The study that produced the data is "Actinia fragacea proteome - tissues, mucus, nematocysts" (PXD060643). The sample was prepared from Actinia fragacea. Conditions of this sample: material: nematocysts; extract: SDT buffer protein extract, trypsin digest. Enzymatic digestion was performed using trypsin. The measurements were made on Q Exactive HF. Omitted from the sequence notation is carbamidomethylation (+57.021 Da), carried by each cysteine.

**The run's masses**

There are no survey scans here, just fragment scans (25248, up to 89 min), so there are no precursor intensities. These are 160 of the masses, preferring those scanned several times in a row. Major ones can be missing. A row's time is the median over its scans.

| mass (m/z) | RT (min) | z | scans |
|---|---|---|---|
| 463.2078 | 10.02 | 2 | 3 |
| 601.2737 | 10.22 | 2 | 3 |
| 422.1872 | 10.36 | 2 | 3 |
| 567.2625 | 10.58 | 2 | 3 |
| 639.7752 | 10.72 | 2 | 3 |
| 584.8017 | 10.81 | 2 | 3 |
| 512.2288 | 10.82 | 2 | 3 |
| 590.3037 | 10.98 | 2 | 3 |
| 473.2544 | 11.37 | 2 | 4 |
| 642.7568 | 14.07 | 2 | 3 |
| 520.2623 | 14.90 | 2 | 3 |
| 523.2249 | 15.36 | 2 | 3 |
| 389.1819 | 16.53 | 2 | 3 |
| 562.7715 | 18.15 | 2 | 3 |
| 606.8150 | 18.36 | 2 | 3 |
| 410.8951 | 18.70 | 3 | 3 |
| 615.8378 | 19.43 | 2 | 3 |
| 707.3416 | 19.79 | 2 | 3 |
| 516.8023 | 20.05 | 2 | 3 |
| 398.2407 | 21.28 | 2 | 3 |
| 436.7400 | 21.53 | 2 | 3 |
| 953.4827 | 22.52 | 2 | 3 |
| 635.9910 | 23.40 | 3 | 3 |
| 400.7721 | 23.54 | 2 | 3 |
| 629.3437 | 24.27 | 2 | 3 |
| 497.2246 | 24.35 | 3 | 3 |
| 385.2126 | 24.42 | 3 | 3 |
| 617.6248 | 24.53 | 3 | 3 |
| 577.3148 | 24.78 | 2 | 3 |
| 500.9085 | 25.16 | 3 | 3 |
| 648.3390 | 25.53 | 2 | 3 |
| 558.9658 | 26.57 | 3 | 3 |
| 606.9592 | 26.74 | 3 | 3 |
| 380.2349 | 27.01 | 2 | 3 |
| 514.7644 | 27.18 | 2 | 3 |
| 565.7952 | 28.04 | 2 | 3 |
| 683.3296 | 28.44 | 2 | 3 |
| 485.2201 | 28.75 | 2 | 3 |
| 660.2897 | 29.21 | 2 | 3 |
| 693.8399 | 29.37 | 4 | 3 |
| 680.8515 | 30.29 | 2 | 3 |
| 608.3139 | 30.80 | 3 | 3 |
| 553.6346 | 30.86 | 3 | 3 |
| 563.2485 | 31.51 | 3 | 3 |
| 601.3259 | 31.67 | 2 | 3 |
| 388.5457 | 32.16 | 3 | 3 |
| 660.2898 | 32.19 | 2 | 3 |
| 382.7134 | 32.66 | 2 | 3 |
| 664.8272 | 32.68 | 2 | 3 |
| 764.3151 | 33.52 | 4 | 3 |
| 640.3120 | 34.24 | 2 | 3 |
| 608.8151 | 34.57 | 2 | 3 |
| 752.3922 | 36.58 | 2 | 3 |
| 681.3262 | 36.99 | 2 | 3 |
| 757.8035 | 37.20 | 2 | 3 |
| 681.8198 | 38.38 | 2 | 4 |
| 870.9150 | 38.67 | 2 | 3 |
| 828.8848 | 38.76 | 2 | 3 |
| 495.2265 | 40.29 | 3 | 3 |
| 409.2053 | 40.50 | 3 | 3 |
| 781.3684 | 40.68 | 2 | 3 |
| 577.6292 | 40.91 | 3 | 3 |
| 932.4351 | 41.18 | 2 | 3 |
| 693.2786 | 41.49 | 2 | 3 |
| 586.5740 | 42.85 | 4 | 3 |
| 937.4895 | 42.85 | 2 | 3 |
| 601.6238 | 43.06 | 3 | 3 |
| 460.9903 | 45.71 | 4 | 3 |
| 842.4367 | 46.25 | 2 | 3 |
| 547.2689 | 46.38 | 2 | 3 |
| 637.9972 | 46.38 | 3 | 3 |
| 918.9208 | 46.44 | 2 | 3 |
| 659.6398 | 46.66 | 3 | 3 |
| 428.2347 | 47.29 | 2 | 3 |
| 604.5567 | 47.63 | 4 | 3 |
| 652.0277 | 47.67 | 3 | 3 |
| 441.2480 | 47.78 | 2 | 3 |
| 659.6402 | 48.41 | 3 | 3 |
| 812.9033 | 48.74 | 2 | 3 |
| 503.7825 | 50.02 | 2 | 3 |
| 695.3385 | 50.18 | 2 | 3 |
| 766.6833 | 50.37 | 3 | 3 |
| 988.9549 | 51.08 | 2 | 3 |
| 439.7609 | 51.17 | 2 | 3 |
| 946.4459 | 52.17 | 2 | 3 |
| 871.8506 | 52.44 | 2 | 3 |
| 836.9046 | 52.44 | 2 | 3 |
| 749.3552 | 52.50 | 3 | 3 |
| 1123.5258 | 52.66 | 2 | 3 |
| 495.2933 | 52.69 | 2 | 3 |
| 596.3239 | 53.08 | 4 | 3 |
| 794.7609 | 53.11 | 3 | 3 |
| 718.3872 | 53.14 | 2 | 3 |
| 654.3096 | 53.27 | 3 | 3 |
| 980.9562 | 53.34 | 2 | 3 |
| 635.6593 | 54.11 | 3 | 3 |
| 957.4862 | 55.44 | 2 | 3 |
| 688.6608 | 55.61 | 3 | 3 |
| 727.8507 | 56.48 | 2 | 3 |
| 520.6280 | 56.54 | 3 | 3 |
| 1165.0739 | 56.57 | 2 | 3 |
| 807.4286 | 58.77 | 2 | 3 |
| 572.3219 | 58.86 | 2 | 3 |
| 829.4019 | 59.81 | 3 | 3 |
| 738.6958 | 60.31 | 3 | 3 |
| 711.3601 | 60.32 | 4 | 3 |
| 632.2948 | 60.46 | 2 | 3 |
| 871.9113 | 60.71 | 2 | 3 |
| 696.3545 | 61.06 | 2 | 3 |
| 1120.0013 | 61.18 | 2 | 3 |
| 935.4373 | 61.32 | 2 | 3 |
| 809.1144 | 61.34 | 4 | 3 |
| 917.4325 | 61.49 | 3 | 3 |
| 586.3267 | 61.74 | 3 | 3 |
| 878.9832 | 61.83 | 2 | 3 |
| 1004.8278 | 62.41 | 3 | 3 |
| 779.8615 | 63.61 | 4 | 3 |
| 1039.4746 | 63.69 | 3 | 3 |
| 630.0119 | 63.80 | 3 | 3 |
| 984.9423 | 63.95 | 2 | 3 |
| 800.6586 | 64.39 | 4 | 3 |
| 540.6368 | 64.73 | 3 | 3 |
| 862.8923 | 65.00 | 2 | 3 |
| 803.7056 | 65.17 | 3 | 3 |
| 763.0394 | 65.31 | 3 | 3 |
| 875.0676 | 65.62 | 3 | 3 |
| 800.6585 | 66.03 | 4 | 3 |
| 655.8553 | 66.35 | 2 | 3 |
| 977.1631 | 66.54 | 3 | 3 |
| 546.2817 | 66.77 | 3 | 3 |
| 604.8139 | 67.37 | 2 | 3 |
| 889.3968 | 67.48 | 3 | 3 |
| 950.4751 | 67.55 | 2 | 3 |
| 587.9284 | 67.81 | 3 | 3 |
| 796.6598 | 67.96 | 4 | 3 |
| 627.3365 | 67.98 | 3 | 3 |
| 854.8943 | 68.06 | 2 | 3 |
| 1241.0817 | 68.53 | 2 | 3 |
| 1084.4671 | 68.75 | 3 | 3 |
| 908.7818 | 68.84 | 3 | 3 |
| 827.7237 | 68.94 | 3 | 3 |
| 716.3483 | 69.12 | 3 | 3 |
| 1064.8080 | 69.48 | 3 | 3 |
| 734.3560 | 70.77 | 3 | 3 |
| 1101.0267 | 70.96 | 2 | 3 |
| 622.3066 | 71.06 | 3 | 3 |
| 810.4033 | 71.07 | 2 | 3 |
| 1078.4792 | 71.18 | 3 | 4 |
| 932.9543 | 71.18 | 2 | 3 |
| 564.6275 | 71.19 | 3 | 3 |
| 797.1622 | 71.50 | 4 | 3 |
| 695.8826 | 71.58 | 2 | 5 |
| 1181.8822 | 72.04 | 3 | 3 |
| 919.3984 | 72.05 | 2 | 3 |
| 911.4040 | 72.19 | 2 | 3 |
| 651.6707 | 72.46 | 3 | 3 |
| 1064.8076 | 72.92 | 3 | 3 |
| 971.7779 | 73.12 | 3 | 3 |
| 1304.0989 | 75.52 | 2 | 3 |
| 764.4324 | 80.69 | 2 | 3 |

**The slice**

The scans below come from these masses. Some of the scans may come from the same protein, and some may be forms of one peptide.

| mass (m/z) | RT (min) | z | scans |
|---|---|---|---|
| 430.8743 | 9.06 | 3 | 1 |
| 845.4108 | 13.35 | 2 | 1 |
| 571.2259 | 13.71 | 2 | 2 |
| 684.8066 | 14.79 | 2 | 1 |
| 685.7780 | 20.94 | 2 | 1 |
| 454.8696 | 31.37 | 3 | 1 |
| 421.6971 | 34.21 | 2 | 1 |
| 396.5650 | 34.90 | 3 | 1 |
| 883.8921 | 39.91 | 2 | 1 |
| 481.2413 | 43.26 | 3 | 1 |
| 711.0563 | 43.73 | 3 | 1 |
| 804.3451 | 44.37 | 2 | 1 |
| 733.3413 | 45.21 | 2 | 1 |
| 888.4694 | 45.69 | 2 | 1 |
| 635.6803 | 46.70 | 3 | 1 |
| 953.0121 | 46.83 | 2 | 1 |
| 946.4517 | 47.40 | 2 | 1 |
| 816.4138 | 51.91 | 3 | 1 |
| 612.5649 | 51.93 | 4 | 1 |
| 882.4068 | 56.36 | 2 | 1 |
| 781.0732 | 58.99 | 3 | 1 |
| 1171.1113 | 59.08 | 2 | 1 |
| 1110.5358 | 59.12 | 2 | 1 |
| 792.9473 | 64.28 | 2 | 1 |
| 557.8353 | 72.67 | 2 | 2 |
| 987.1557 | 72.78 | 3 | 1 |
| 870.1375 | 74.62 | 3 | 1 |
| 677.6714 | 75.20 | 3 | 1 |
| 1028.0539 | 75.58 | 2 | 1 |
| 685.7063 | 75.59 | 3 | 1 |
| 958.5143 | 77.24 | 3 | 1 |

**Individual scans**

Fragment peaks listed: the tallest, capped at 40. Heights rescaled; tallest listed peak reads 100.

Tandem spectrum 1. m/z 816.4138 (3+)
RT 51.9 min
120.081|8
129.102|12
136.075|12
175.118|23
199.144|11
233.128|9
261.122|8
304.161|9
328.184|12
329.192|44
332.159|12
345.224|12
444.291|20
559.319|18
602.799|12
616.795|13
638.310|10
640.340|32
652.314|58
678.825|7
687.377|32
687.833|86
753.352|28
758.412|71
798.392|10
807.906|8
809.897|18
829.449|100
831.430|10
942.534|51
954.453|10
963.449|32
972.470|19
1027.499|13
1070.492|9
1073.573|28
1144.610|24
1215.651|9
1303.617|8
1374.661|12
Peptide: VKADRDEASPYAAMLAAQDVAVR (secure)
Protein: 40S ribosomal protein S14 (LOC116290846, A0A6P8HDQ6, Actinia tenebrosa)
Peak assignments: y1 175.118 | y3 345.224 | y4 444.291 | y5 559.319 | y6 687.377 | y7 758.412 | y8 829.449 | y9 942.534 | y10 1073.573 | y11 1144.610 | y12 1215.651 | b9 972.470 | b11++ 616.795 | b12 1303.617 | b12++ 652.314 | b13 1374.661 | b13++ 687.833 | b14++ 753.352 | b15++ 809.897 | b9-H2O 954.453 | b13-H2O++ 678.825 | internal PY-CO 233.128 | internal PY 261.122 | internal PYA 332.159 | imm Y 136.075

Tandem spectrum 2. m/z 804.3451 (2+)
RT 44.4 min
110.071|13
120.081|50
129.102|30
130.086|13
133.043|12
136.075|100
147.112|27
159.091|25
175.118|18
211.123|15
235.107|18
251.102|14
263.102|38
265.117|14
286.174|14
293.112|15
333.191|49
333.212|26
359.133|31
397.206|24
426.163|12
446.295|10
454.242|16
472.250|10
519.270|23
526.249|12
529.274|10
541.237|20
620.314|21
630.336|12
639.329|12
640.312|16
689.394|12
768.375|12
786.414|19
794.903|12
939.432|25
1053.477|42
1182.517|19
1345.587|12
Peptide: FDYENGNELESYK (secure)
Protein: Serine-threonine kinase receptor-associated protein (LOC116289445, A0A6P8H9N1, Actinia tenebrosa)
Peak assignments: y1 147.112 | y3 397.206 | y4 526.249 | y5 639.329 | y6 768.375 | y8 939.432 | y9 1053.477 | y10 1182.517 | y11 1345.587 | b2 263.102 | b3 426.163 | y1-H2O 129.102 | y1-NH3 130.086 | a2 235.107 | internal SY 251.102 | internal YE-CO 265.117 | internal YE 293.112 | imm F 120.081 | imm Y 136.075

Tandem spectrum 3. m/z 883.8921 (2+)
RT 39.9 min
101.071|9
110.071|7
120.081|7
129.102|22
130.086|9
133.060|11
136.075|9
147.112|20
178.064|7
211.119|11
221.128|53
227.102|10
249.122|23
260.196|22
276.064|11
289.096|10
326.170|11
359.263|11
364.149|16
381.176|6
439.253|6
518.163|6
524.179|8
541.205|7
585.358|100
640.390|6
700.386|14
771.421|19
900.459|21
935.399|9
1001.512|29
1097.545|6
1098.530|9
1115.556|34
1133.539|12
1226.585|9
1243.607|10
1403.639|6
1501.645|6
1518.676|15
Peptide: unknown

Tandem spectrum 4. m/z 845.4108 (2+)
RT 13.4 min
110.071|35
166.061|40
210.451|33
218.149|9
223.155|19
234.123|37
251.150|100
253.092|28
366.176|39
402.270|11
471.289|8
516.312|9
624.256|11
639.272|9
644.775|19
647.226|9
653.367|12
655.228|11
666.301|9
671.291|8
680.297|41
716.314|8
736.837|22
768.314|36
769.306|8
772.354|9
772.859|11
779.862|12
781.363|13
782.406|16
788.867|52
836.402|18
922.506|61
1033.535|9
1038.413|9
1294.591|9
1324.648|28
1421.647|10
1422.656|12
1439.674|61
Peptide: IHDGSEEPATHNALAK (secure)
Protein: Clathrin heavy chain (LOC116303332, A0A6P8IR16, Actinia tenebrosa)
Peak assignments: y2 218.149 | y4 402.270 | y5 516.312 | y6 653.367 | y9 922.506 | y13 1324.648 | y14 1439.674 | y15++ 788.867 | b2 251.150 | b3 366.176 | b6 639.272 | b7 768.314 | b12++ 644.775 | b13++ 680.297 | b14++ 736.837 | b15++ 772.354 | y10-H2O 1033.535 | y14-H2O 1421.647 | y14-NH3 1422.656 | y15-H2O++ 779.862 | b13-H2O++ 671.291 | a2 223.155 | precursor-H2O++ 836.402 | internal HD 253.092 | imm H 110.071 | b15++ M+1 772.859

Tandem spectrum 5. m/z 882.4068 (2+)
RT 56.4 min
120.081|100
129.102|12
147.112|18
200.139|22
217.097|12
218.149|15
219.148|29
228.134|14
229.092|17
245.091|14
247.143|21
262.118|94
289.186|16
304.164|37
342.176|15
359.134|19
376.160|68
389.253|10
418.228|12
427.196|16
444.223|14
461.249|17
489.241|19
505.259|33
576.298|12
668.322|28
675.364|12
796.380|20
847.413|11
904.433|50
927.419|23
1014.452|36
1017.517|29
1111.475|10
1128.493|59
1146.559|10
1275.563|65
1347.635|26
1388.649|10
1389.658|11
Peptide: unassigned

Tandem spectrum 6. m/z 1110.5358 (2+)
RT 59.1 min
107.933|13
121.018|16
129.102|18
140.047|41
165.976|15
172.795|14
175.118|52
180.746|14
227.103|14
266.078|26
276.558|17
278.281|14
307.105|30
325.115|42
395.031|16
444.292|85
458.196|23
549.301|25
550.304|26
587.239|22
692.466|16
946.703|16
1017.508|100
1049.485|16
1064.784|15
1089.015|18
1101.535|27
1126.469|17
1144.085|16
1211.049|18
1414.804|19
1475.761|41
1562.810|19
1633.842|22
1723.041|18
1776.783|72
Peptide: ADRDEASPYAAMLAAQDVAVR (probable)
Protein: 40S ribosomal protein S14 (LOC116290846, A0A6P8HDQ6, Actinia tenebrosa)
Peak assignments: y1 175.118 | y4 444.292 | y14 1475.761 | y15 1562.810 | y16 1633.842 | y19++ 1017.508 | b4 458.196 | b5 587.239 | b17 1776.783 | precursor-H2O++ 1101.535

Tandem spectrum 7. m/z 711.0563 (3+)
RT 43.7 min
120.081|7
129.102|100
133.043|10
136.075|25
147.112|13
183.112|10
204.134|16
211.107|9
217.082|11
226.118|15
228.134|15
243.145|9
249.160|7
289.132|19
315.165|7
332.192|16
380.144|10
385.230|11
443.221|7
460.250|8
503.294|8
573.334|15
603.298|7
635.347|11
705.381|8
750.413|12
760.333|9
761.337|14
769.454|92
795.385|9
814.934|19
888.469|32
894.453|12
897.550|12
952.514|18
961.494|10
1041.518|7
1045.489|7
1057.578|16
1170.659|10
Peptide: LNKFESLELCKPVLQQGK (secure)
Protein: Clathrin heavy chain (LOC116303332, A0A6P8IR16, Actinia tenebrosa)
Peak assignments: y1 147.112 | y2 204.134 | y3 332.192 | y4 460.250 | y5 573.334 | y7 769.454 | y7++ 385.230 | y8 897.550 | y9 1057.578 | y10 1170.659 | y13++ 750.413 | y14++ 814.934 | y15++ 888.469 | y16++ 952.514 | y16+++ 635.347 | b2 228.134 | b4 503.294 | b8 961.494 | y1-H2O 129.102 | y3-NH3 315.165 | y4-NH3 443.221 | b2-NH3 211.107 | b4-H2O++ 243.145 | precursor-NH3+++ 705.381 | internal ES 217.082 | internal CK 289.132 | imm F 120.081 | imm C(cam) 133.043

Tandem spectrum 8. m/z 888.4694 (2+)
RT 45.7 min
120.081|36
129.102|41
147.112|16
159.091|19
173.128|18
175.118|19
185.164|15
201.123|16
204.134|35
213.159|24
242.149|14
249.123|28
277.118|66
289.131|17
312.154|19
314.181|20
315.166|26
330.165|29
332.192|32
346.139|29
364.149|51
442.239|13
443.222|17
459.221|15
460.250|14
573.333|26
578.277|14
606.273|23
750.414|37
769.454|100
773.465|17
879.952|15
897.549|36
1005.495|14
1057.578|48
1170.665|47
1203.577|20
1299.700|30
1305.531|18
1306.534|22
Compared with scan 7, this peptide measures about 355.22 Da lighter. The peaks in common include that scan's y3, y4, y5, y7, y8, y9, y10 and y13++. Moved by the same mass: scan 7's b8 to 606.273 (b5 here).
Peptide: FESLELCKPVLQQGK (secure)
Protein: Clathrin heavy chain (LOC116303332, A0A6P8IR16, Actinia tenebrosa)
Peak assignments: y1 147.112 | y2 204.134 | y3 332.192 | y4 460.250 | y5 573.333 | y7 769.454 | y8 897.549 | y9 1057.578 | y10 1170.665 | y11 1299.700 | y13++ 750.414 | b2 277.118 | b3 364.149 | b5 606.273 | y1-H2O 129.102 | y3-H2O 314.181 | y3-NH3 315.166 | y4-H2O 442.239 | y4-NH3 443.222 | b3-H2O 346.139 | b4-H2O 459.221 | a2 249.123 | a5 578.277 | precursor-NH3++ 879.952 | internal SL-CO 173.128 | internal VL-CO 185.164 | internal SL 201.123 | internal VL 213.159 | internal LQ 242.149 | internal CK 289.131 | internal ESL-H2O 312.154 | internal ESL 330.165 | imm F 120.081

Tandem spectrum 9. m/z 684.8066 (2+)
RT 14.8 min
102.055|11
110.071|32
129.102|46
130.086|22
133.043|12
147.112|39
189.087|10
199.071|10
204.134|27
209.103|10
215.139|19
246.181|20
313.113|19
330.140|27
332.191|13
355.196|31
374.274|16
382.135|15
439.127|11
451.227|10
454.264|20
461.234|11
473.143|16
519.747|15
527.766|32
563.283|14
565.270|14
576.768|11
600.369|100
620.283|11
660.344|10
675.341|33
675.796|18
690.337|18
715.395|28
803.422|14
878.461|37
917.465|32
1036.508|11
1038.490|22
Peptide: ESNCYDPEKVK (secure)
Protein: Clathrin heavy chain (LOC116303332, A0A6P8IR16, Actinia tenebrosa)
Peak assignments: y1 147.112 | y2 246.181 | y3 374.274 | y5 600.369 | y6 715.395 | y7 878.461 | y8 1038.490 | y8++ 519.747 | y9++ 576.768 | y10++ 620.283 | y1-H2O 129.102 | y1-NH3 130.086 | b2-H2O 199.071 | b3-H2O 313.113 | b4-H2O 473.143 | a1 102.055 | a2 189.087 | precursor-H2O++ 675.796 | internal PEK 355.196 | internal CYD 439.127 | internal PEKV 454.264 | imm C(cam) 133.043

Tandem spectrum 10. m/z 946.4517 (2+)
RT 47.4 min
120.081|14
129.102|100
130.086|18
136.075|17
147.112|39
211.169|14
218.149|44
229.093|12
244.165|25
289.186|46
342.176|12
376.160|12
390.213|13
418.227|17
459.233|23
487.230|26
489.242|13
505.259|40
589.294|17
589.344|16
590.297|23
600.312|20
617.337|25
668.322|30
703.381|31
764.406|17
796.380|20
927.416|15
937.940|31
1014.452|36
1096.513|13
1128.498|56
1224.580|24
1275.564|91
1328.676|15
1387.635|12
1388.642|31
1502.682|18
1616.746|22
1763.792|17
Peptide: unidentified

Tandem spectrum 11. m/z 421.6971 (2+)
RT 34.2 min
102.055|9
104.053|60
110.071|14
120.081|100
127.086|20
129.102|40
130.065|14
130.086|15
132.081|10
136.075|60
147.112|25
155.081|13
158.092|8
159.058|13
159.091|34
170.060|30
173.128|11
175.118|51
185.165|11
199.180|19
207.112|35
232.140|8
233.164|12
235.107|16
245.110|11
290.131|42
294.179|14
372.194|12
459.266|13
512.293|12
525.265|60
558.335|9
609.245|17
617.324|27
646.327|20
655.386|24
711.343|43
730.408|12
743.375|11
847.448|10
Peptide: MWGSSFK (secure)
Protein: Folate receptor gamma-like (LOC116300011, A0A6P8IER8, Actinia tenebrosa)
Peak assignments: y1 147.112 | y2 294.179 | y5 525.265 | y6 711.343 | y1-H2O 129.102 | y1-NH3 130.086 | a2 290.131 | internal SF-CO 207.112 | internal SF 235.107 | imm M 104.053 | imm F 120.081 | imm W 159.091

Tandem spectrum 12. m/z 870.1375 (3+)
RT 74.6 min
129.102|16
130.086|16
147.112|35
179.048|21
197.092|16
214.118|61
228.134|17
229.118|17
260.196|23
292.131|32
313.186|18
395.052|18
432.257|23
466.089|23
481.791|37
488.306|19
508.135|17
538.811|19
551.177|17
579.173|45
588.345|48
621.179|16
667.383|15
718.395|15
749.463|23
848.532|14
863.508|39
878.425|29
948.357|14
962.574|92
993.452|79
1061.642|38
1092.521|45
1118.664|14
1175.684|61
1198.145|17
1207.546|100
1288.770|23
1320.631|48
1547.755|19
Peptide: VNPSRLPVVVGGLLDVDCTEDIIK (secure)
Protein: Clathrin heavy chain (LOC116303332, A0A6P8IR16, Actinia tenebrosa)
Peak assignments: y1 147.112 | y2 260.196 | y4 488.306 | y6 718.395 | y7 878.425 | y8 993.452 | y9 1092.521 | y10 1207.546 | y11 1320.631 | y14 1547.755 | y22++ 1198.145 | b2 214.118 | b6 667.383 | b8 863.508 | b8++ 432.257 | b9 962.574 | b9++ 481.791 | b10 1061.642 | b11 1118.664 | b12 1175.684 | b12++ 588.345 | b13 1288.770 | y1-H2O 129.102 | y1-NH3 130.086 | b2-NH3 197.092 | internal GGL 228.134 | internal LD 229.118 | internal VVGG 313.186

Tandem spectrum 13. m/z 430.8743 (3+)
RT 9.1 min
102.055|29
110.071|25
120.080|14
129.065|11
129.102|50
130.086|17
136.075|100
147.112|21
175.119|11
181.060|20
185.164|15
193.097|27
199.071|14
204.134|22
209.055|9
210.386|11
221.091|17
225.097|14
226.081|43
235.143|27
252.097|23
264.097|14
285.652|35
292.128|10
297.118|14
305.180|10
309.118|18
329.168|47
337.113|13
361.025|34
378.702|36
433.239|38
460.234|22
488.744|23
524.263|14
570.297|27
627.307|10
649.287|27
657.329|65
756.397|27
Peptide: ENAGYVSHGATGK (secure)
Protein: Argininosuccinate synthase (LOC116307086, A0A6P8J0R4, Actinia tenebrosa)
Peak assignments: y1 147.112 | y2 204.134 | y3 305.180 | y5 433.239 | y6 570.297 | y6++ 285.652 | y7 657.329 | y7++ 329.168 | y8 756.397 | y8++ 378.702 | y9++ 460.234 | y10++ 488.744 | y11++ 524.263 | y1-H2O 129.102 | y1-NH3 130.086 | b2-H2O 226.081 | b3-H2O 297.118 | a1 102.055 | internal AG 129.065 | internal GY-CO 193.097 | internal GY 221.091 | internal SH 225.097 | internal AGY 292.128 | imm H 110.071 | imm Y 136.075

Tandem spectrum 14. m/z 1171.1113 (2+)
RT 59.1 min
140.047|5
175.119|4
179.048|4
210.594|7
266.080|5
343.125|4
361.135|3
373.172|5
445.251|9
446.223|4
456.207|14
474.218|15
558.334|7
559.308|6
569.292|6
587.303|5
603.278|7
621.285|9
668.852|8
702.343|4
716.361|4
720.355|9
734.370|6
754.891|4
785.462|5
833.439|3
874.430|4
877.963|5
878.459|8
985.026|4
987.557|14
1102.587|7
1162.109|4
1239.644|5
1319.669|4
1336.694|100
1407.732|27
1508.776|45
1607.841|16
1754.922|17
Peptide: ISGDTIFVTAPHDTTGGIIGVNR (secure)
Protein: Clathrin heavy chain (LOC116303332, A0A6P8IR16, Actinia tenebrosa)
Peak assignments: y1 175.119 | y4 445.251 | y5 558.334 | y8 785.462 | y10 987.557 | y13 1336.694 | y13++ 668.852 | y14 1407.732 | y15 1508.776 | y15++ 754.891 | y16 1607.841 | y17 1754.922 | y17++ 877.963 | y19++ 985.026 | b4 373.172 | b5 474.218 | b6 587.303 | b7 734.370 | b8 833.439 | b12 1239.644 | y13-NH3 1319.669 | b5-H2O 456.207 | b6-H2O 569.292 | b7-H2O 716.361 | a5 446.223 | a6 559.308 | precursor-H2O++ 1162.109 | internal SGDT 361.135 | y17++ M+1 878.459

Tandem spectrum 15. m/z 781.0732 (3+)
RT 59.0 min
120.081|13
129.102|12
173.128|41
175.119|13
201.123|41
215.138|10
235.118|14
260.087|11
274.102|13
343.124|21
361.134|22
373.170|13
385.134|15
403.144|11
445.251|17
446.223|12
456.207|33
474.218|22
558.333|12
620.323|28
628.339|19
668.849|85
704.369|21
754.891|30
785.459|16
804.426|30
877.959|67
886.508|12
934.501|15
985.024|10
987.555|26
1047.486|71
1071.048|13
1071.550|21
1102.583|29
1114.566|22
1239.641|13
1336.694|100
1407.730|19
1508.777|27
The same neutral mass as scan 14, in a different charge state and at about the same time. Shared peaks include scan 14's y10, y13, y13++, y14, y15, y15++, y17++ and y19++.
Peptide: ISGDTIFVTAPHDTTGGIIGVNR (secure)
Protein: Clathrin heavy chain (LOC116303332, A0A6P8IR16, Actinia tenebrosa)
Peak assignments: y1 175.119 | y4 445.251 | y5 558.333 | y8 785.459 | y9 886.508 | y10 987.555 | y13 1336.694 | y13++ 668.849 | y14 1407.730 | y14++ 704.369 | y15 1508.777 | y15++ 754.891 | y16++ 804.426 | y17++ 877.959 | y19++ 985.024 | y21++ 1071.048 | y22++ 1114.566 | b2 201.123 | b4 373.170 | b5 474.218 | b11 1102.583 | b12 1239.641 | b12++ 620.323 | b5-H2O 456.207 | a2 173.128 | a5 446.223 | internal TI 215.138 | internal PH 235.118 | internal SGD 260.087 | internal GDT 274.102 | internal SGDT 361.134 | imm F 120.081 | y21++ M+1 1071.550

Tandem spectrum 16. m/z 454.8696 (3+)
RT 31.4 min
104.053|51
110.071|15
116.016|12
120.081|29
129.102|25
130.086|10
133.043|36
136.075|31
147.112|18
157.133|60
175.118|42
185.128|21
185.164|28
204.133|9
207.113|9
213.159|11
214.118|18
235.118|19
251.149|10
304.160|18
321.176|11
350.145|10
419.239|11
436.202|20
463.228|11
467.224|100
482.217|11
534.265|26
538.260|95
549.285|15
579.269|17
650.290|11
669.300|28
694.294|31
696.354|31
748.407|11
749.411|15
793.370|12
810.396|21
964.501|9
Peptide: DPHLACMAYER (secure)
Protein: Clathrin heavy chain (LOC116303332, A0A6P8IR16, Actinia tenebrosa)
Peak assignments: y1 175.118 | y2 304.160 | y3 467.224 | y4 538.260 | y5 669.300 | b3 350.145 | b4 463.228 | b5 534.265 | b6 694.294 | internal LA-CO 157.133 | internal LA 185.128 | internal PH 235.118 | internal HL 251.149 | internal PHLA 419.239 | internal HLAC 482.217 | internal PHLAC 579.269 | imm M 104.053 | imm H 110.071 | imm C(cam) 133.043 | imm Y 136.075

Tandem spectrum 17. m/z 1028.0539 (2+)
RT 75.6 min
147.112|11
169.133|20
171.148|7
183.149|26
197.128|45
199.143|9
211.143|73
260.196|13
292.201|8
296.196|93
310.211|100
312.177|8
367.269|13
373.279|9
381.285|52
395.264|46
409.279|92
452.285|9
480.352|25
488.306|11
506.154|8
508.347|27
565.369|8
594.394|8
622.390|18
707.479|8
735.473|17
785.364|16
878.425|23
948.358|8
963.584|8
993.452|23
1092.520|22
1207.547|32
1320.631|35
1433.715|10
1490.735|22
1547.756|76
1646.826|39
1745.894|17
Relative to scan 12, the neutral mass is about 553.30 Da lighter. The peaks in common include scan 12's y2, y4, y7, y8, y9, y10, y11 and y14. Moved by the same mass: that scan's b8 to 310.211 (b3 here), b9 to 409.279 (b4 here), b10 to 508.347 (b5 here), b11 to 565.369 (b6 here), b12 to 622.390 (b7 here).
Peptide: LPVVVGGLLDVDCTEDIIK (secure)
Protein: Clathrin heavy chain (LOC116303332, A0A6P8IR16, Actinia tenebrosa)
Peak assignments: y1 147.112 | y2 260.196 | y3 373.279 | y4 488.306 | y7 878.425 | y8 993.452 | y9 1092.520 | y10 1207.547 | y11 1320.631 | y12 1433.715 | y13 1490.735 | y14 1547.756 | y15 1646.826 | y16 1745.894 | b2 211.143 | b3 310.211 | b4 409.279 | b5 508.347 | b6 565.369 | b7 622.390 | b8 735.473 | b10 963.584 | b3-H2O 292.201 | a2 183.149 | a4 381.285 | a5 480.352 | a7 594.394 | a8 707.479 | internal PV-CO 169.133 | internal VV-CO 171.148 | internal PV 197.128 | internal VV 199.143 | internal PVV 296.196 | internal PVVV 395.264 | internal PVVVG 452.285 | internal DCTE 506.154

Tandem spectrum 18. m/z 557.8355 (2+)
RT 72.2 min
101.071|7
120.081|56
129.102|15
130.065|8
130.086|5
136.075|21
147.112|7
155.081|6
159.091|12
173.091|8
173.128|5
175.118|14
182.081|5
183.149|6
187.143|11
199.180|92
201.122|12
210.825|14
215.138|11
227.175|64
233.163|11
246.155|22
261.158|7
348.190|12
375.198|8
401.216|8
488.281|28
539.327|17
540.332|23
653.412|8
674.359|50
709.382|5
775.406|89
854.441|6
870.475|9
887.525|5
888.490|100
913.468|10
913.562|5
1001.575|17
Peptide: LLLTWLEAR (secure)
Protein: Clathrin heavy chain (LOC116303332, A0A6P8IR16, Actinia tenebrosa)
Peak assignments: y1 175.118 | y2 246.155 | y3 375.198 | y4 488.281 | y5 674.359 | y6 775.406 | y7 888.490 | y8 1001.575 | b2 227.175 | y7-H2O 870.475 | a2 199.180 | internal LT-CO 187.143 | internal LT 215.138 | internal LTW 401.216 | imm W 159.091

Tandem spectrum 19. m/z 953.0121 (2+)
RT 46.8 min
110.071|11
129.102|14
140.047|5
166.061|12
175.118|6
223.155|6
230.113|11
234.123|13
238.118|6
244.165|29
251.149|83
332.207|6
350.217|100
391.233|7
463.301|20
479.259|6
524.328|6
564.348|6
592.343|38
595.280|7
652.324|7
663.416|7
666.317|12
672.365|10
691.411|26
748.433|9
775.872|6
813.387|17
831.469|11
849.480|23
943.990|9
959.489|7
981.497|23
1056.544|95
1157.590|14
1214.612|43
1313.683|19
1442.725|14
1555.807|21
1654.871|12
Peptide: LHVIEVGTPPTGNQAFPK (secure)
Protein: Clathrin heavy chain (LOC116303332, A0A6P8IR16, Actinia tenebrosa)
Peak assignments: y2 244.165 | y3 391.233 | y9 959.489 | y10 1056.544 | y11 1157.590 | y12 1214.612 | y13 1313.683 | y14 1442.725 | y15 1555.807 | y16 1654.871 | b2 251.149 | b3 350.217 | b4 463.301 | b5 592.343 | b6 691.411 | b7 748.433 | b8 849.480 | y1-H2O 129.102 | b3-H2O 332.207 | b8-H2O 831.469 | a2 223.155 | a5 564.348 | a6 663.416 | internal HVIE 479.259 | internal PPTGNQ 595.280 | imm H 110.071

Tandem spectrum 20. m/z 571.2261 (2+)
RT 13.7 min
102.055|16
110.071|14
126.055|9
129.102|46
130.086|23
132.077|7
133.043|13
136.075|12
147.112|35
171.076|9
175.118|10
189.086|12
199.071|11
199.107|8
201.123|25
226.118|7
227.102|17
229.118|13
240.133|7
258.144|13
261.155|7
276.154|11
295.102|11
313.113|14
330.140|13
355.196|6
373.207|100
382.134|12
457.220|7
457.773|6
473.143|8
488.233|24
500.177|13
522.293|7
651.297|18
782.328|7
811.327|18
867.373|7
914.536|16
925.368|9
Against scan 9, the neutral mass is about 227.16 Da lighter. Shared peaks include that scan's y1. Moved by the same mass: that scan's y5 to 373.207 (y3 here), y6 to 488.233 (y4 here), y7 to 651.297 (y5 here), y8 to 811.327 (y6 here).
Peptide: ESNCYDPEK (secure)
Protein: Clathrin heavy chain (LOC116303332, A0A6P8IR16, Actinia tenebrosa)
Peak assignments: y1 147.112 | y2 276.154 | y3 373.207 | y4 488.233 | y5 651.297 | y6 811.327 | y7 925.368 | y1-H2O 129.102 | y1-NH3 130.086 | y2-H2O 258.144 | y3-H2O 355.196 | b2-H2O 199.071 | b3-H2O 313.113 | b4-H2O 473.143 | a1 102.055 | a2 189.086 | internal PE-CO 199.107 | internal PE 227.102 | imm C(cam) 133.043 | imm Y 136.075

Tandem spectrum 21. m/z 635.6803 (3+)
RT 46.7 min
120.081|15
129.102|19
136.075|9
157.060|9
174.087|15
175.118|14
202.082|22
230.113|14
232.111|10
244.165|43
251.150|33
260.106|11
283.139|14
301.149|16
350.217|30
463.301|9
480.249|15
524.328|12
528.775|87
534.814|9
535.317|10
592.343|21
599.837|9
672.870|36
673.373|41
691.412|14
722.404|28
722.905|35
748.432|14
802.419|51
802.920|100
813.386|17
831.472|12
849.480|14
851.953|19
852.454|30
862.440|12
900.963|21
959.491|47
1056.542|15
Same neutral mass as scan 19, in a different charge state and at about the same time. The peaks in common include scan 19's b4, b5, b6, b7, b8, y2, y9 and y10.
Peptide: LHVIEVGTPPTGNQAFPK (secure)
Protein: Clathrin heavy chain (LOC116303332, A0A6P8IR16, Actinia tenebrosa)
Peak assignments: y2 244.165 | y8 862.440 | y9 959.491 | y9++ 480.249 | y10 1056.542 | y10++ 528.775 | b2 251.150 | b3 350.217 | b4 463.301 | b5 592.343 | b6 691.412 | b7 748.432 | b8 849.480 | y1-H2O 129.102 | b8-H2O 831.472 | imm F 120.081

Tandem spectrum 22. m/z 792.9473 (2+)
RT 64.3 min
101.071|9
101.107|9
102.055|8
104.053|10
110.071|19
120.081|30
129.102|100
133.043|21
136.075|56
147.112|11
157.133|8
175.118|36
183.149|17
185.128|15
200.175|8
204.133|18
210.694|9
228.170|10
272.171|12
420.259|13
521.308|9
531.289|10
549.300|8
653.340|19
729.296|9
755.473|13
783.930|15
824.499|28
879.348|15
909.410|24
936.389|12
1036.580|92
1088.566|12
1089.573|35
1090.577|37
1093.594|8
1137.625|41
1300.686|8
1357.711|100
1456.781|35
Peptide: KVGYTPDYIFLLR (probable)
Protein: Clathrin heavy chain (LOC116303332, A0A6P8IR16, Actinia tenebrosa)
Peak assignments: y1 175.118 | y6 824.499 | y8 1036.580 | y9 1137.625 | y10 1300.686 | y11 1357.711 | y12 1456.781 | b2 228.170 | b5 549.300 | b5-H2O 531.289 | a1 101.107 | a2 200.175 | a5 521.308 | precursor-H2O++ 783.930 | imm F 120.081 | imm Y 136.075

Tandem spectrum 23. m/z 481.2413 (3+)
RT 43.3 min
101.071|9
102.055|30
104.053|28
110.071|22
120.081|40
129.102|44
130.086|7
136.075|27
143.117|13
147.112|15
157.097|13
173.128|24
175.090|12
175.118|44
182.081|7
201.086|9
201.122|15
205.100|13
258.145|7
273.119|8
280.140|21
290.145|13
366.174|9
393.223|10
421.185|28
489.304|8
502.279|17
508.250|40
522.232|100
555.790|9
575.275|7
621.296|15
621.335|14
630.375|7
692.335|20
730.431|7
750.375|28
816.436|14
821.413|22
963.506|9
Peptide: AAHLDIEAVTMDR (secure)
Protein: Argininosuccinate synthase (LOC116307086, A0A6P8J0R4, Actinia tenebrosa)
Peak assignments: y1 175.118 | y2 290.145 | y3 421.185 | y4 522.232 | y5 621.296 | y6 692.335 | b3 280.140 | b4 393.223 | b5 508.250 | b6 621.335 | b7 750.375 | b8 821.413 | y2-NH3 273.119 | internal VT-CO 173.128 | internal EA 201.086 | internal VT 201.122 | internal HLD 366.174 | imm E 102.055 | imm M 104.053 | imm H 110.071

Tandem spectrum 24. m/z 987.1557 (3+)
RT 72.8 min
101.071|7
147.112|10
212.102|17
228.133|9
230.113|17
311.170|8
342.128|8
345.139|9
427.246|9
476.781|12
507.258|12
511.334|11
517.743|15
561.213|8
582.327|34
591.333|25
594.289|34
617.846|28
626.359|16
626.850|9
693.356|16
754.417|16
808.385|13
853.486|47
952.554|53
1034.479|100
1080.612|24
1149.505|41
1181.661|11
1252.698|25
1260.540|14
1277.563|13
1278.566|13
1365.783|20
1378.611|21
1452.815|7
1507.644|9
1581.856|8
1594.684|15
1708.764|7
Peptide: RQLIDQVVQTALSETQDPEDVSCTVK (probable)
Protein: Clathrin heavy chain (LOC116303332, A0A6P8IR16, Actinia tenebrosa)
Peak assignments: y1 147.112 | y4 507.258 | y5 594.289 | y6 693.356 | y7 808.385 | y9 1034.479 | y9++ 517.743 | y10 1149.505 | y11 1277.563 | y12 1378.611 | y13 1507.644 | y14 1594.684 | b4 511.334 | b5 626.359 | b6 754.417 | b7 853.486 | b7++ 427.246 | b8 952.554 | b8++ 476.781 | b9 1080.612 | b10 1181.661 | b10++ 591.333 | b11 1252.698 | b11++ 626.850 | b12 1365.783 | b13 1452.815 | b14 1581.856 | y11-NH3 1260.540 | b10-H2O++ 582.327 | b11-H2O++ 617.846 | internal QT-H2O 212.102 | internal QV 228.133 | internal QT 230.113 | internal DPE 342.128 | internal TQD 345.139 | imm Q 101.071 | y11 M+1 1278.566

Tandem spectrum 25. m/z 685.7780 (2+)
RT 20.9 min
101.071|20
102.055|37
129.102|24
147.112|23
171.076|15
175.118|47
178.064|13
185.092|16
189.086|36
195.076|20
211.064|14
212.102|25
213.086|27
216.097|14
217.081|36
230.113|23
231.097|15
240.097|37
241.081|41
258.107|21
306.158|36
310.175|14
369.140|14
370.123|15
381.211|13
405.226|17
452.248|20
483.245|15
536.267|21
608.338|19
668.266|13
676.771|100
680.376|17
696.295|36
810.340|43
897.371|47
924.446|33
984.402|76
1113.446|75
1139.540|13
Peptide: QEESSNCMVMR (secure)
Protein: Folate receptor gamma-like (LOC116300011, A0A6P8IER8, Actinia tenebrosa)
Peak assignments: y1 175.118 | y2 306.158 | y3 405.226 | y4 536.267 | y5 696.295 | y6 810.340 | y7 897.371 | y8 984.402 | y9 1113.446 | b2 258.107 | b2-H2O 240.097 | b2-NH3 241.081 | b3-H2O 369.140 | b3-NH3 370.123 | a1 101.071 | a2 230.113 | precursor-H2O++ 676.771 | internal ES-CO 189.086 | internal ES 217.081 | imm E 102.055

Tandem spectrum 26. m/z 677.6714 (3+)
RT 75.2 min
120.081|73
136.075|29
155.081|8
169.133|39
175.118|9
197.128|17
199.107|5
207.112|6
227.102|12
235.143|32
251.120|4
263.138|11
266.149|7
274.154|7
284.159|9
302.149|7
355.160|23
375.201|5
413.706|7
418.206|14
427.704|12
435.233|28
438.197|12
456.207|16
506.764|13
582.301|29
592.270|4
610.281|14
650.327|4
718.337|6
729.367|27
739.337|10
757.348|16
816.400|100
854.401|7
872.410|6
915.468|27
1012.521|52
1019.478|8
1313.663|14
Peptide: no peptide assigned

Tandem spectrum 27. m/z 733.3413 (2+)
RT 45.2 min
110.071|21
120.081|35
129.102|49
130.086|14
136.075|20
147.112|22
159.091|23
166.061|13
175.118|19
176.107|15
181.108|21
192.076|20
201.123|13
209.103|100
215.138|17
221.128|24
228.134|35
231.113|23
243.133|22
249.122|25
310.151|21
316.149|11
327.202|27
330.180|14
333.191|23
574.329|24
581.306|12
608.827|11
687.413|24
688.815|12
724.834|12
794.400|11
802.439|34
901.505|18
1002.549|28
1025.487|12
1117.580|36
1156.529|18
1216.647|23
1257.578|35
Peptide: AHTMTEDVTFWK (secure)
Protein: Clathrin heavy chain (LOC116303332, A0A6P8IR16, Actinia tenebrosa)
Peak assignments: y1 147.112 | y2 333.191 | y4 581.306 | y8 1025.487 | y9 1156.529 | y10 1257.578 | b2 209.103 | b3 310.151 | y1-H2O 129.102 | y1-NH3 130.086 | y11-H2O++ 688.815 | a2 181.108 | internal VT 201.123 | internal TF-CO 221.128 | internal TF-H2O 231.113 | internal TF 249.122 | internal DVT 316.149 | imm H 110.071 | imm F 120.081 | imm W 159.091

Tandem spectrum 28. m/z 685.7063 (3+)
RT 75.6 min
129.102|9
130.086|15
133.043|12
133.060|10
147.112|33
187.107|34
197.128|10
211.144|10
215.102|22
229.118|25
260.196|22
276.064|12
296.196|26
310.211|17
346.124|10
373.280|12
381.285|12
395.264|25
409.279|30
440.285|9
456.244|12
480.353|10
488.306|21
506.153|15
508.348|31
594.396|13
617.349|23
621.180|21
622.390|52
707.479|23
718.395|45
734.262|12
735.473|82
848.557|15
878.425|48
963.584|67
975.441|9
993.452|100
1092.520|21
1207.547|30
The same neutral mass as scan 17, in a different charge state and at about the same time. Recurring here: scan 17's y1, y2, y3, y4, y7, y8, y9 and y10.
Peptide: LPVVVGGLLDVDCTEDIIK (secure)
Protein: Clathrin heavy chain (LOC116303332, A0A6P8IR16, Actinia tenebrosa)
Peak assignments: y1 147.112 | y2 260.196 | y3 373.280 | y4 488.306 | y5 617.349 | y6 718.395 | y7 878.425 | y8 993.452 | y9 1092.520 | y10 1207.547 | b2 211.144 | b3 310.211 | b4 409.279 | b5 508.348 | b7 622.390 | b8 735.473 | b9 848.557 | b10 963.584 | y1-H2O 129.102 | y1-NH3 130.086 | y8-H2O 975.441 | a4 381.285 | a5 480.353 | a7 594.396 | a8 707.479 | internal DV-CO 187.107 | internal PV 197.128 | internal DV 215.102 | internal LD 229.118 | internal DC 276.064 | internal PVV 296.196 | internal TED 346.124 | internal PVVV 395.264 | internal DCTE 506.153 | imm C(cam) 133.043

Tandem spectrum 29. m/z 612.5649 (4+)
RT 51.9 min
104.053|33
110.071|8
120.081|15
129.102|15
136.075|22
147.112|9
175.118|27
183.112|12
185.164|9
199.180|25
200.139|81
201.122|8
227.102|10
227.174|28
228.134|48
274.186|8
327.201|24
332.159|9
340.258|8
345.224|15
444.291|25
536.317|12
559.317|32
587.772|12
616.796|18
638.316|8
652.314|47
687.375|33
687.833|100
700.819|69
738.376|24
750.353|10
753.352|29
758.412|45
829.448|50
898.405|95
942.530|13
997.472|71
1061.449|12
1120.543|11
Same neutral mass as scan 1, in a different charge state and at about the same time. The peaks in common include scan 1's y1, y3, y4, y5, y6, y7, y8 and y9.
Peptide: VKADRDEASPYAAMLAAQDVAVR (secure)
Protein: 40S ribosomal protein S14 (LOC116290846, A0A6P8HDQ6, Actinia tenebrosa)
Peak assignments: y1 175.118 | y2 274.186 | y3 345.224 | y4 444.291 | y5 559.317 | y6 687.375 | y7 758.412 | y8 829.448 | y9 942.530 | b11++ 616.796 | b12++ 652.314 | b13++ 687.833 | b14++ 753.352 | internal KA 200.139 | internal PYA 332.159 | imm M 104.053 | imm Y 136.075

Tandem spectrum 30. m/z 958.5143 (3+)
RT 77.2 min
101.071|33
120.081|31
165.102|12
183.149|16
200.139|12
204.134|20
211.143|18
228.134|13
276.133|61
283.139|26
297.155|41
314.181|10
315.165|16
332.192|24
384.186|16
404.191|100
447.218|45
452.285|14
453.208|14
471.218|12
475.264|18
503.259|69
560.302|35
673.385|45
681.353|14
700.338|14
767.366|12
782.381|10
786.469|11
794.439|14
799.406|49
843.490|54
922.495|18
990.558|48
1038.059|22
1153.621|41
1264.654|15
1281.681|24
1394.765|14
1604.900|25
Peptide: FQQVPAQPGQTSPLLQYFGILLDQGK (secure)
Protein: Clathrin heavy chain (LOC116303332, A0A6P8IR16, Actinia tenebrosa)
Peak assignments: y2 204.134 | y3 332.192 | y4 447.218 | y5 560.302 | y6 673.385 | y7 786.469 | y8 843.490 | y9 990.558 | y10 1153.621 | y11 1281.681 | y12 1394.765 | y14 1604.900 | y19++ 1038.059 | b2 276.133 | b3 404.191 | b4 503.259 | b7 799.406 | y3-H2O 314.181 | y3-NH3 315.165 | y11-NH3 1264.654 | y14-NH3++ 794.439 | b7-NH3 782.381 | a4 475.264 | internal PL-CO 183.149 | internal QV-CO 200.139 | internal PL 211.143 | internal QV 228.134 | internal QPG 283.139 | internal PAQ 297.155 | internal PGQT 384.186 | internal PLLQ 452.285 | internal PGQTS 471.218 | imm Q 101.071 | imm F 120.081

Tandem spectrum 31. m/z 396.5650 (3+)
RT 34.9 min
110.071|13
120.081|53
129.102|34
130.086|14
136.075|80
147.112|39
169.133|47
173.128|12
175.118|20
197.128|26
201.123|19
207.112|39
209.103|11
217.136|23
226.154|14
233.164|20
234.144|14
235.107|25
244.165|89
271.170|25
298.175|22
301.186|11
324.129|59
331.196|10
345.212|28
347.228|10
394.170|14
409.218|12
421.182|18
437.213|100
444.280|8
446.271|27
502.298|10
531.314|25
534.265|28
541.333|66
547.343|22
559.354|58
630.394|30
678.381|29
Peptide: AHDIPLPVTPK (secure)
Protein: Argininosuccinate synthase (LOC116307086, A0A6P8J0R4, Actinia tenebrosa)
Peak assignments: y1 147.112 | y2 244.165 | y3 345.212 | y4 444.280 | y5 541.333 | y5++ 271.170 | b2 209.103 | b3 324.129 | b4 437.213 | b5 534.265 | y1-H2O 129.102 | y1-NH3 130.086 | y2-H2O 226.154 | a4 409.218 | internal PVT 298.175 | imm H 110.071

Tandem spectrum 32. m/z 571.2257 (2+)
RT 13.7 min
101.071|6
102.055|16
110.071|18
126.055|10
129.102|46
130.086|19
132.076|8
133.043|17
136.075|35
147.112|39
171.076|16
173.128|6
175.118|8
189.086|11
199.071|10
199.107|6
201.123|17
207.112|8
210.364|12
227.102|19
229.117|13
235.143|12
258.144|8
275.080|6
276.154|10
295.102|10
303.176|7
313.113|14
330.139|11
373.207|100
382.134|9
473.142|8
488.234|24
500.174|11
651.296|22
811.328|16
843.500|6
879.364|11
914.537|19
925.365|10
The same precursor as scan 20 and at about the same time. The peaks in common include that scan's y1, y2, y3, y4, y5, y6 and y7.
Peptide: ESNCYDPEK (secure)
Protein: Clathrin heavy chain (LOC116303332, A0A6P8IR16, Actinia tenebrosa)
Peak assignments: y1 147.112 | y2 276.154 | y3 373.207 | y4 488.234 | y5 651.296 | y6 811.328 | y7 925.365 | y1-H2O 129.102 | y1-NH3 130.086 | y2-H2O 258.144 | b2-H2O 199.071 | b3-H2O 313.113 | b4-H2O 473.142 | a1 102.055 | a2 189.086 | internal PE-CO 199.107 | internal PE 227.102 | internal NC 275.080 | imm C(cam) 133.043 | imm Y 136.075

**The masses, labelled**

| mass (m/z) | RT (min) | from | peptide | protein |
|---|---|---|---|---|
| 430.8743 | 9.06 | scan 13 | ENAGYVSHGATGK | Argininosuccinate synthase (A0A6P8J0R4) |
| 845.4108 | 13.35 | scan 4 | IHDGSEEPATHNALAK | Clathrin heavy chain (A0A6P8IR16) |
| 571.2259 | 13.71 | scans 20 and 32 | ESNCYDPEK | Clathrin heavy chain (A0A6P8IR16) |
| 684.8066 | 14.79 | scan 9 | ESNCYDPEKVK | Clathrin heavy chain (A0A6P8IR16) |
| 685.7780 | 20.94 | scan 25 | QEESSNCMVMR | Folate receptor gamma-like (A0A6P8IER8) |
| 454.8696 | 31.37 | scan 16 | DPHLACMAYER | Clathrin heavy chain (A0A6P8IR16) |
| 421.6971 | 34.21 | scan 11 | MWGSSFK | Folate receptor gamma-like (A0A6P8IER8) |
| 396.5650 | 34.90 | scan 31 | AHDIPLPVTPK | Argininosuccinate synthase (A0A6P8J0R4) |
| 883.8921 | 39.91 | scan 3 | unknown | - |
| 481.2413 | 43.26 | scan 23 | AAHLDIEAVTMDR | Argininosuccinate synthase (A0A6P8J0R4) |
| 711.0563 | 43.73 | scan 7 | LNKFESLELCKPVLQQGK | Clathrin heavy chain (A0A6P8IR16) |
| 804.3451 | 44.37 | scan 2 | FDYENGNELESYK | Serine-threonine kinase receptor-associated protein (A0A6P8H9N1) |
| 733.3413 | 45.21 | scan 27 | AHTMTEDVTFWK | Clathrin heavy chain (A0A6P8IR16) |
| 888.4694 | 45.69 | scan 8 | FESLELCKPVLQQGK | Clathrin heavy chain (A0A6P8IR16) |
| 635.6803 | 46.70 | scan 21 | LHVIEVGTPPTGNQAFPK | Clathrin heavy chain (A0A6P8IR16) |
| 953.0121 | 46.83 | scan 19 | LHVIEVGTPPTGNQAFPK | Clathrin heavy chain (A0A6P8IR16) |
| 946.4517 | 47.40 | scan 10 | unknown | - |
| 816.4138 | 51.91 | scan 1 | VKADRDEASPYAAMLAAQDVAVR | 40S ribosomal protein S14 (A0A6P8HDQ6) |
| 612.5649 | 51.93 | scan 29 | VKADRDEASPYAAMLAAQDVAVR | 40S ribosomal protein S14 (A0A6P8HDQ6) |
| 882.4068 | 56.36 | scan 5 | unknown | - |
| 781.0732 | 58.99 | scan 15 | ISGDTIFVTAPHDTTGGIIGVNR | Clathrin heavy chain (A0A6P8IR16) |
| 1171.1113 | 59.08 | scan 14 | ISGDTIFVTAPHDTTGGIIGVNR | Clathrin heavy chain (A0A6P8IR16) |
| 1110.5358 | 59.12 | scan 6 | ADRDEASPYAAMLAAQDVAVR | 40S ribosomal protein S14 (A0A6P8HDQ6) |
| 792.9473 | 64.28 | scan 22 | KVGYTPDYIFLLR | Clathrin heavy chain (A0A6P8IR16) |
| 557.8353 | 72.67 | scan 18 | LLLTWLEAR | Clathrin heavy chain (A0A6P8IR16) |
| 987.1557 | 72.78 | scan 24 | RQLIDQVVQTALSETQDPEDVSCTVK | Clathrin heavy chain (A0A6P8IR16) |
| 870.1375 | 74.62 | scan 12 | VNPSRLPVVVGGLLDVDCTEDIIK | Clathrin heavy chain (A0A6P8IR16) |
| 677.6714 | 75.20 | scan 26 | unknown | - |
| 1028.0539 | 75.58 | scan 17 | LPVVVGGLLDVDCTEDIIK | Clathrin heavy chain (A0A6P8IR16) |
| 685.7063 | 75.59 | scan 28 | LPVVVGGLLDVDCTEDIIK | Clathrin heavy chain (A0A6P8IR16) |
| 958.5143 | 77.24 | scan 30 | FQQVPAQPGQTSPLLQYFGILLDQGK | Clathrin heavy chain (A0A6P8IR16) |

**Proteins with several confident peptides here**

- Scans 1, 6 and 29: 2 peptides of 40S ribosomal protein S14 (LOC116290846, A0A6P8HDQ6, Actinia tenebrosa). These scans cover residues 63-85 of its 152 residues.
- Scans 4, 7, 8, 9, 12, 14, 15, 16, 17, 18, 19, 20, 21, 22, 24, 27, 28, 30 and 32: 15 peptides of Clathrin heavy chain (LOC116303332, A0A6P8IR16, Actinia tenebrosa). These scans cover residues 101-112, 228-245, 298-320, 401-444, 507-519, 751-761, 808-831, 858-882, 914-924 and 969-994 of its 1675 residues.
- Scans 11 and 25: 2 peptides of Folate receptor gamma-like (LOC116300011, A0A6P8IER8, Actinia tenebrosa). These scans cover residues 181-198 of its 237 residues.
- Scans 13, 23 and 31: 3 peptides of Argininosuccinate synthase (LOC116307086, A0A6P8J0R4, Actinia tenebrosa). These scans cover residues 120-132, 177-187 and 303-315 of its 423 residues.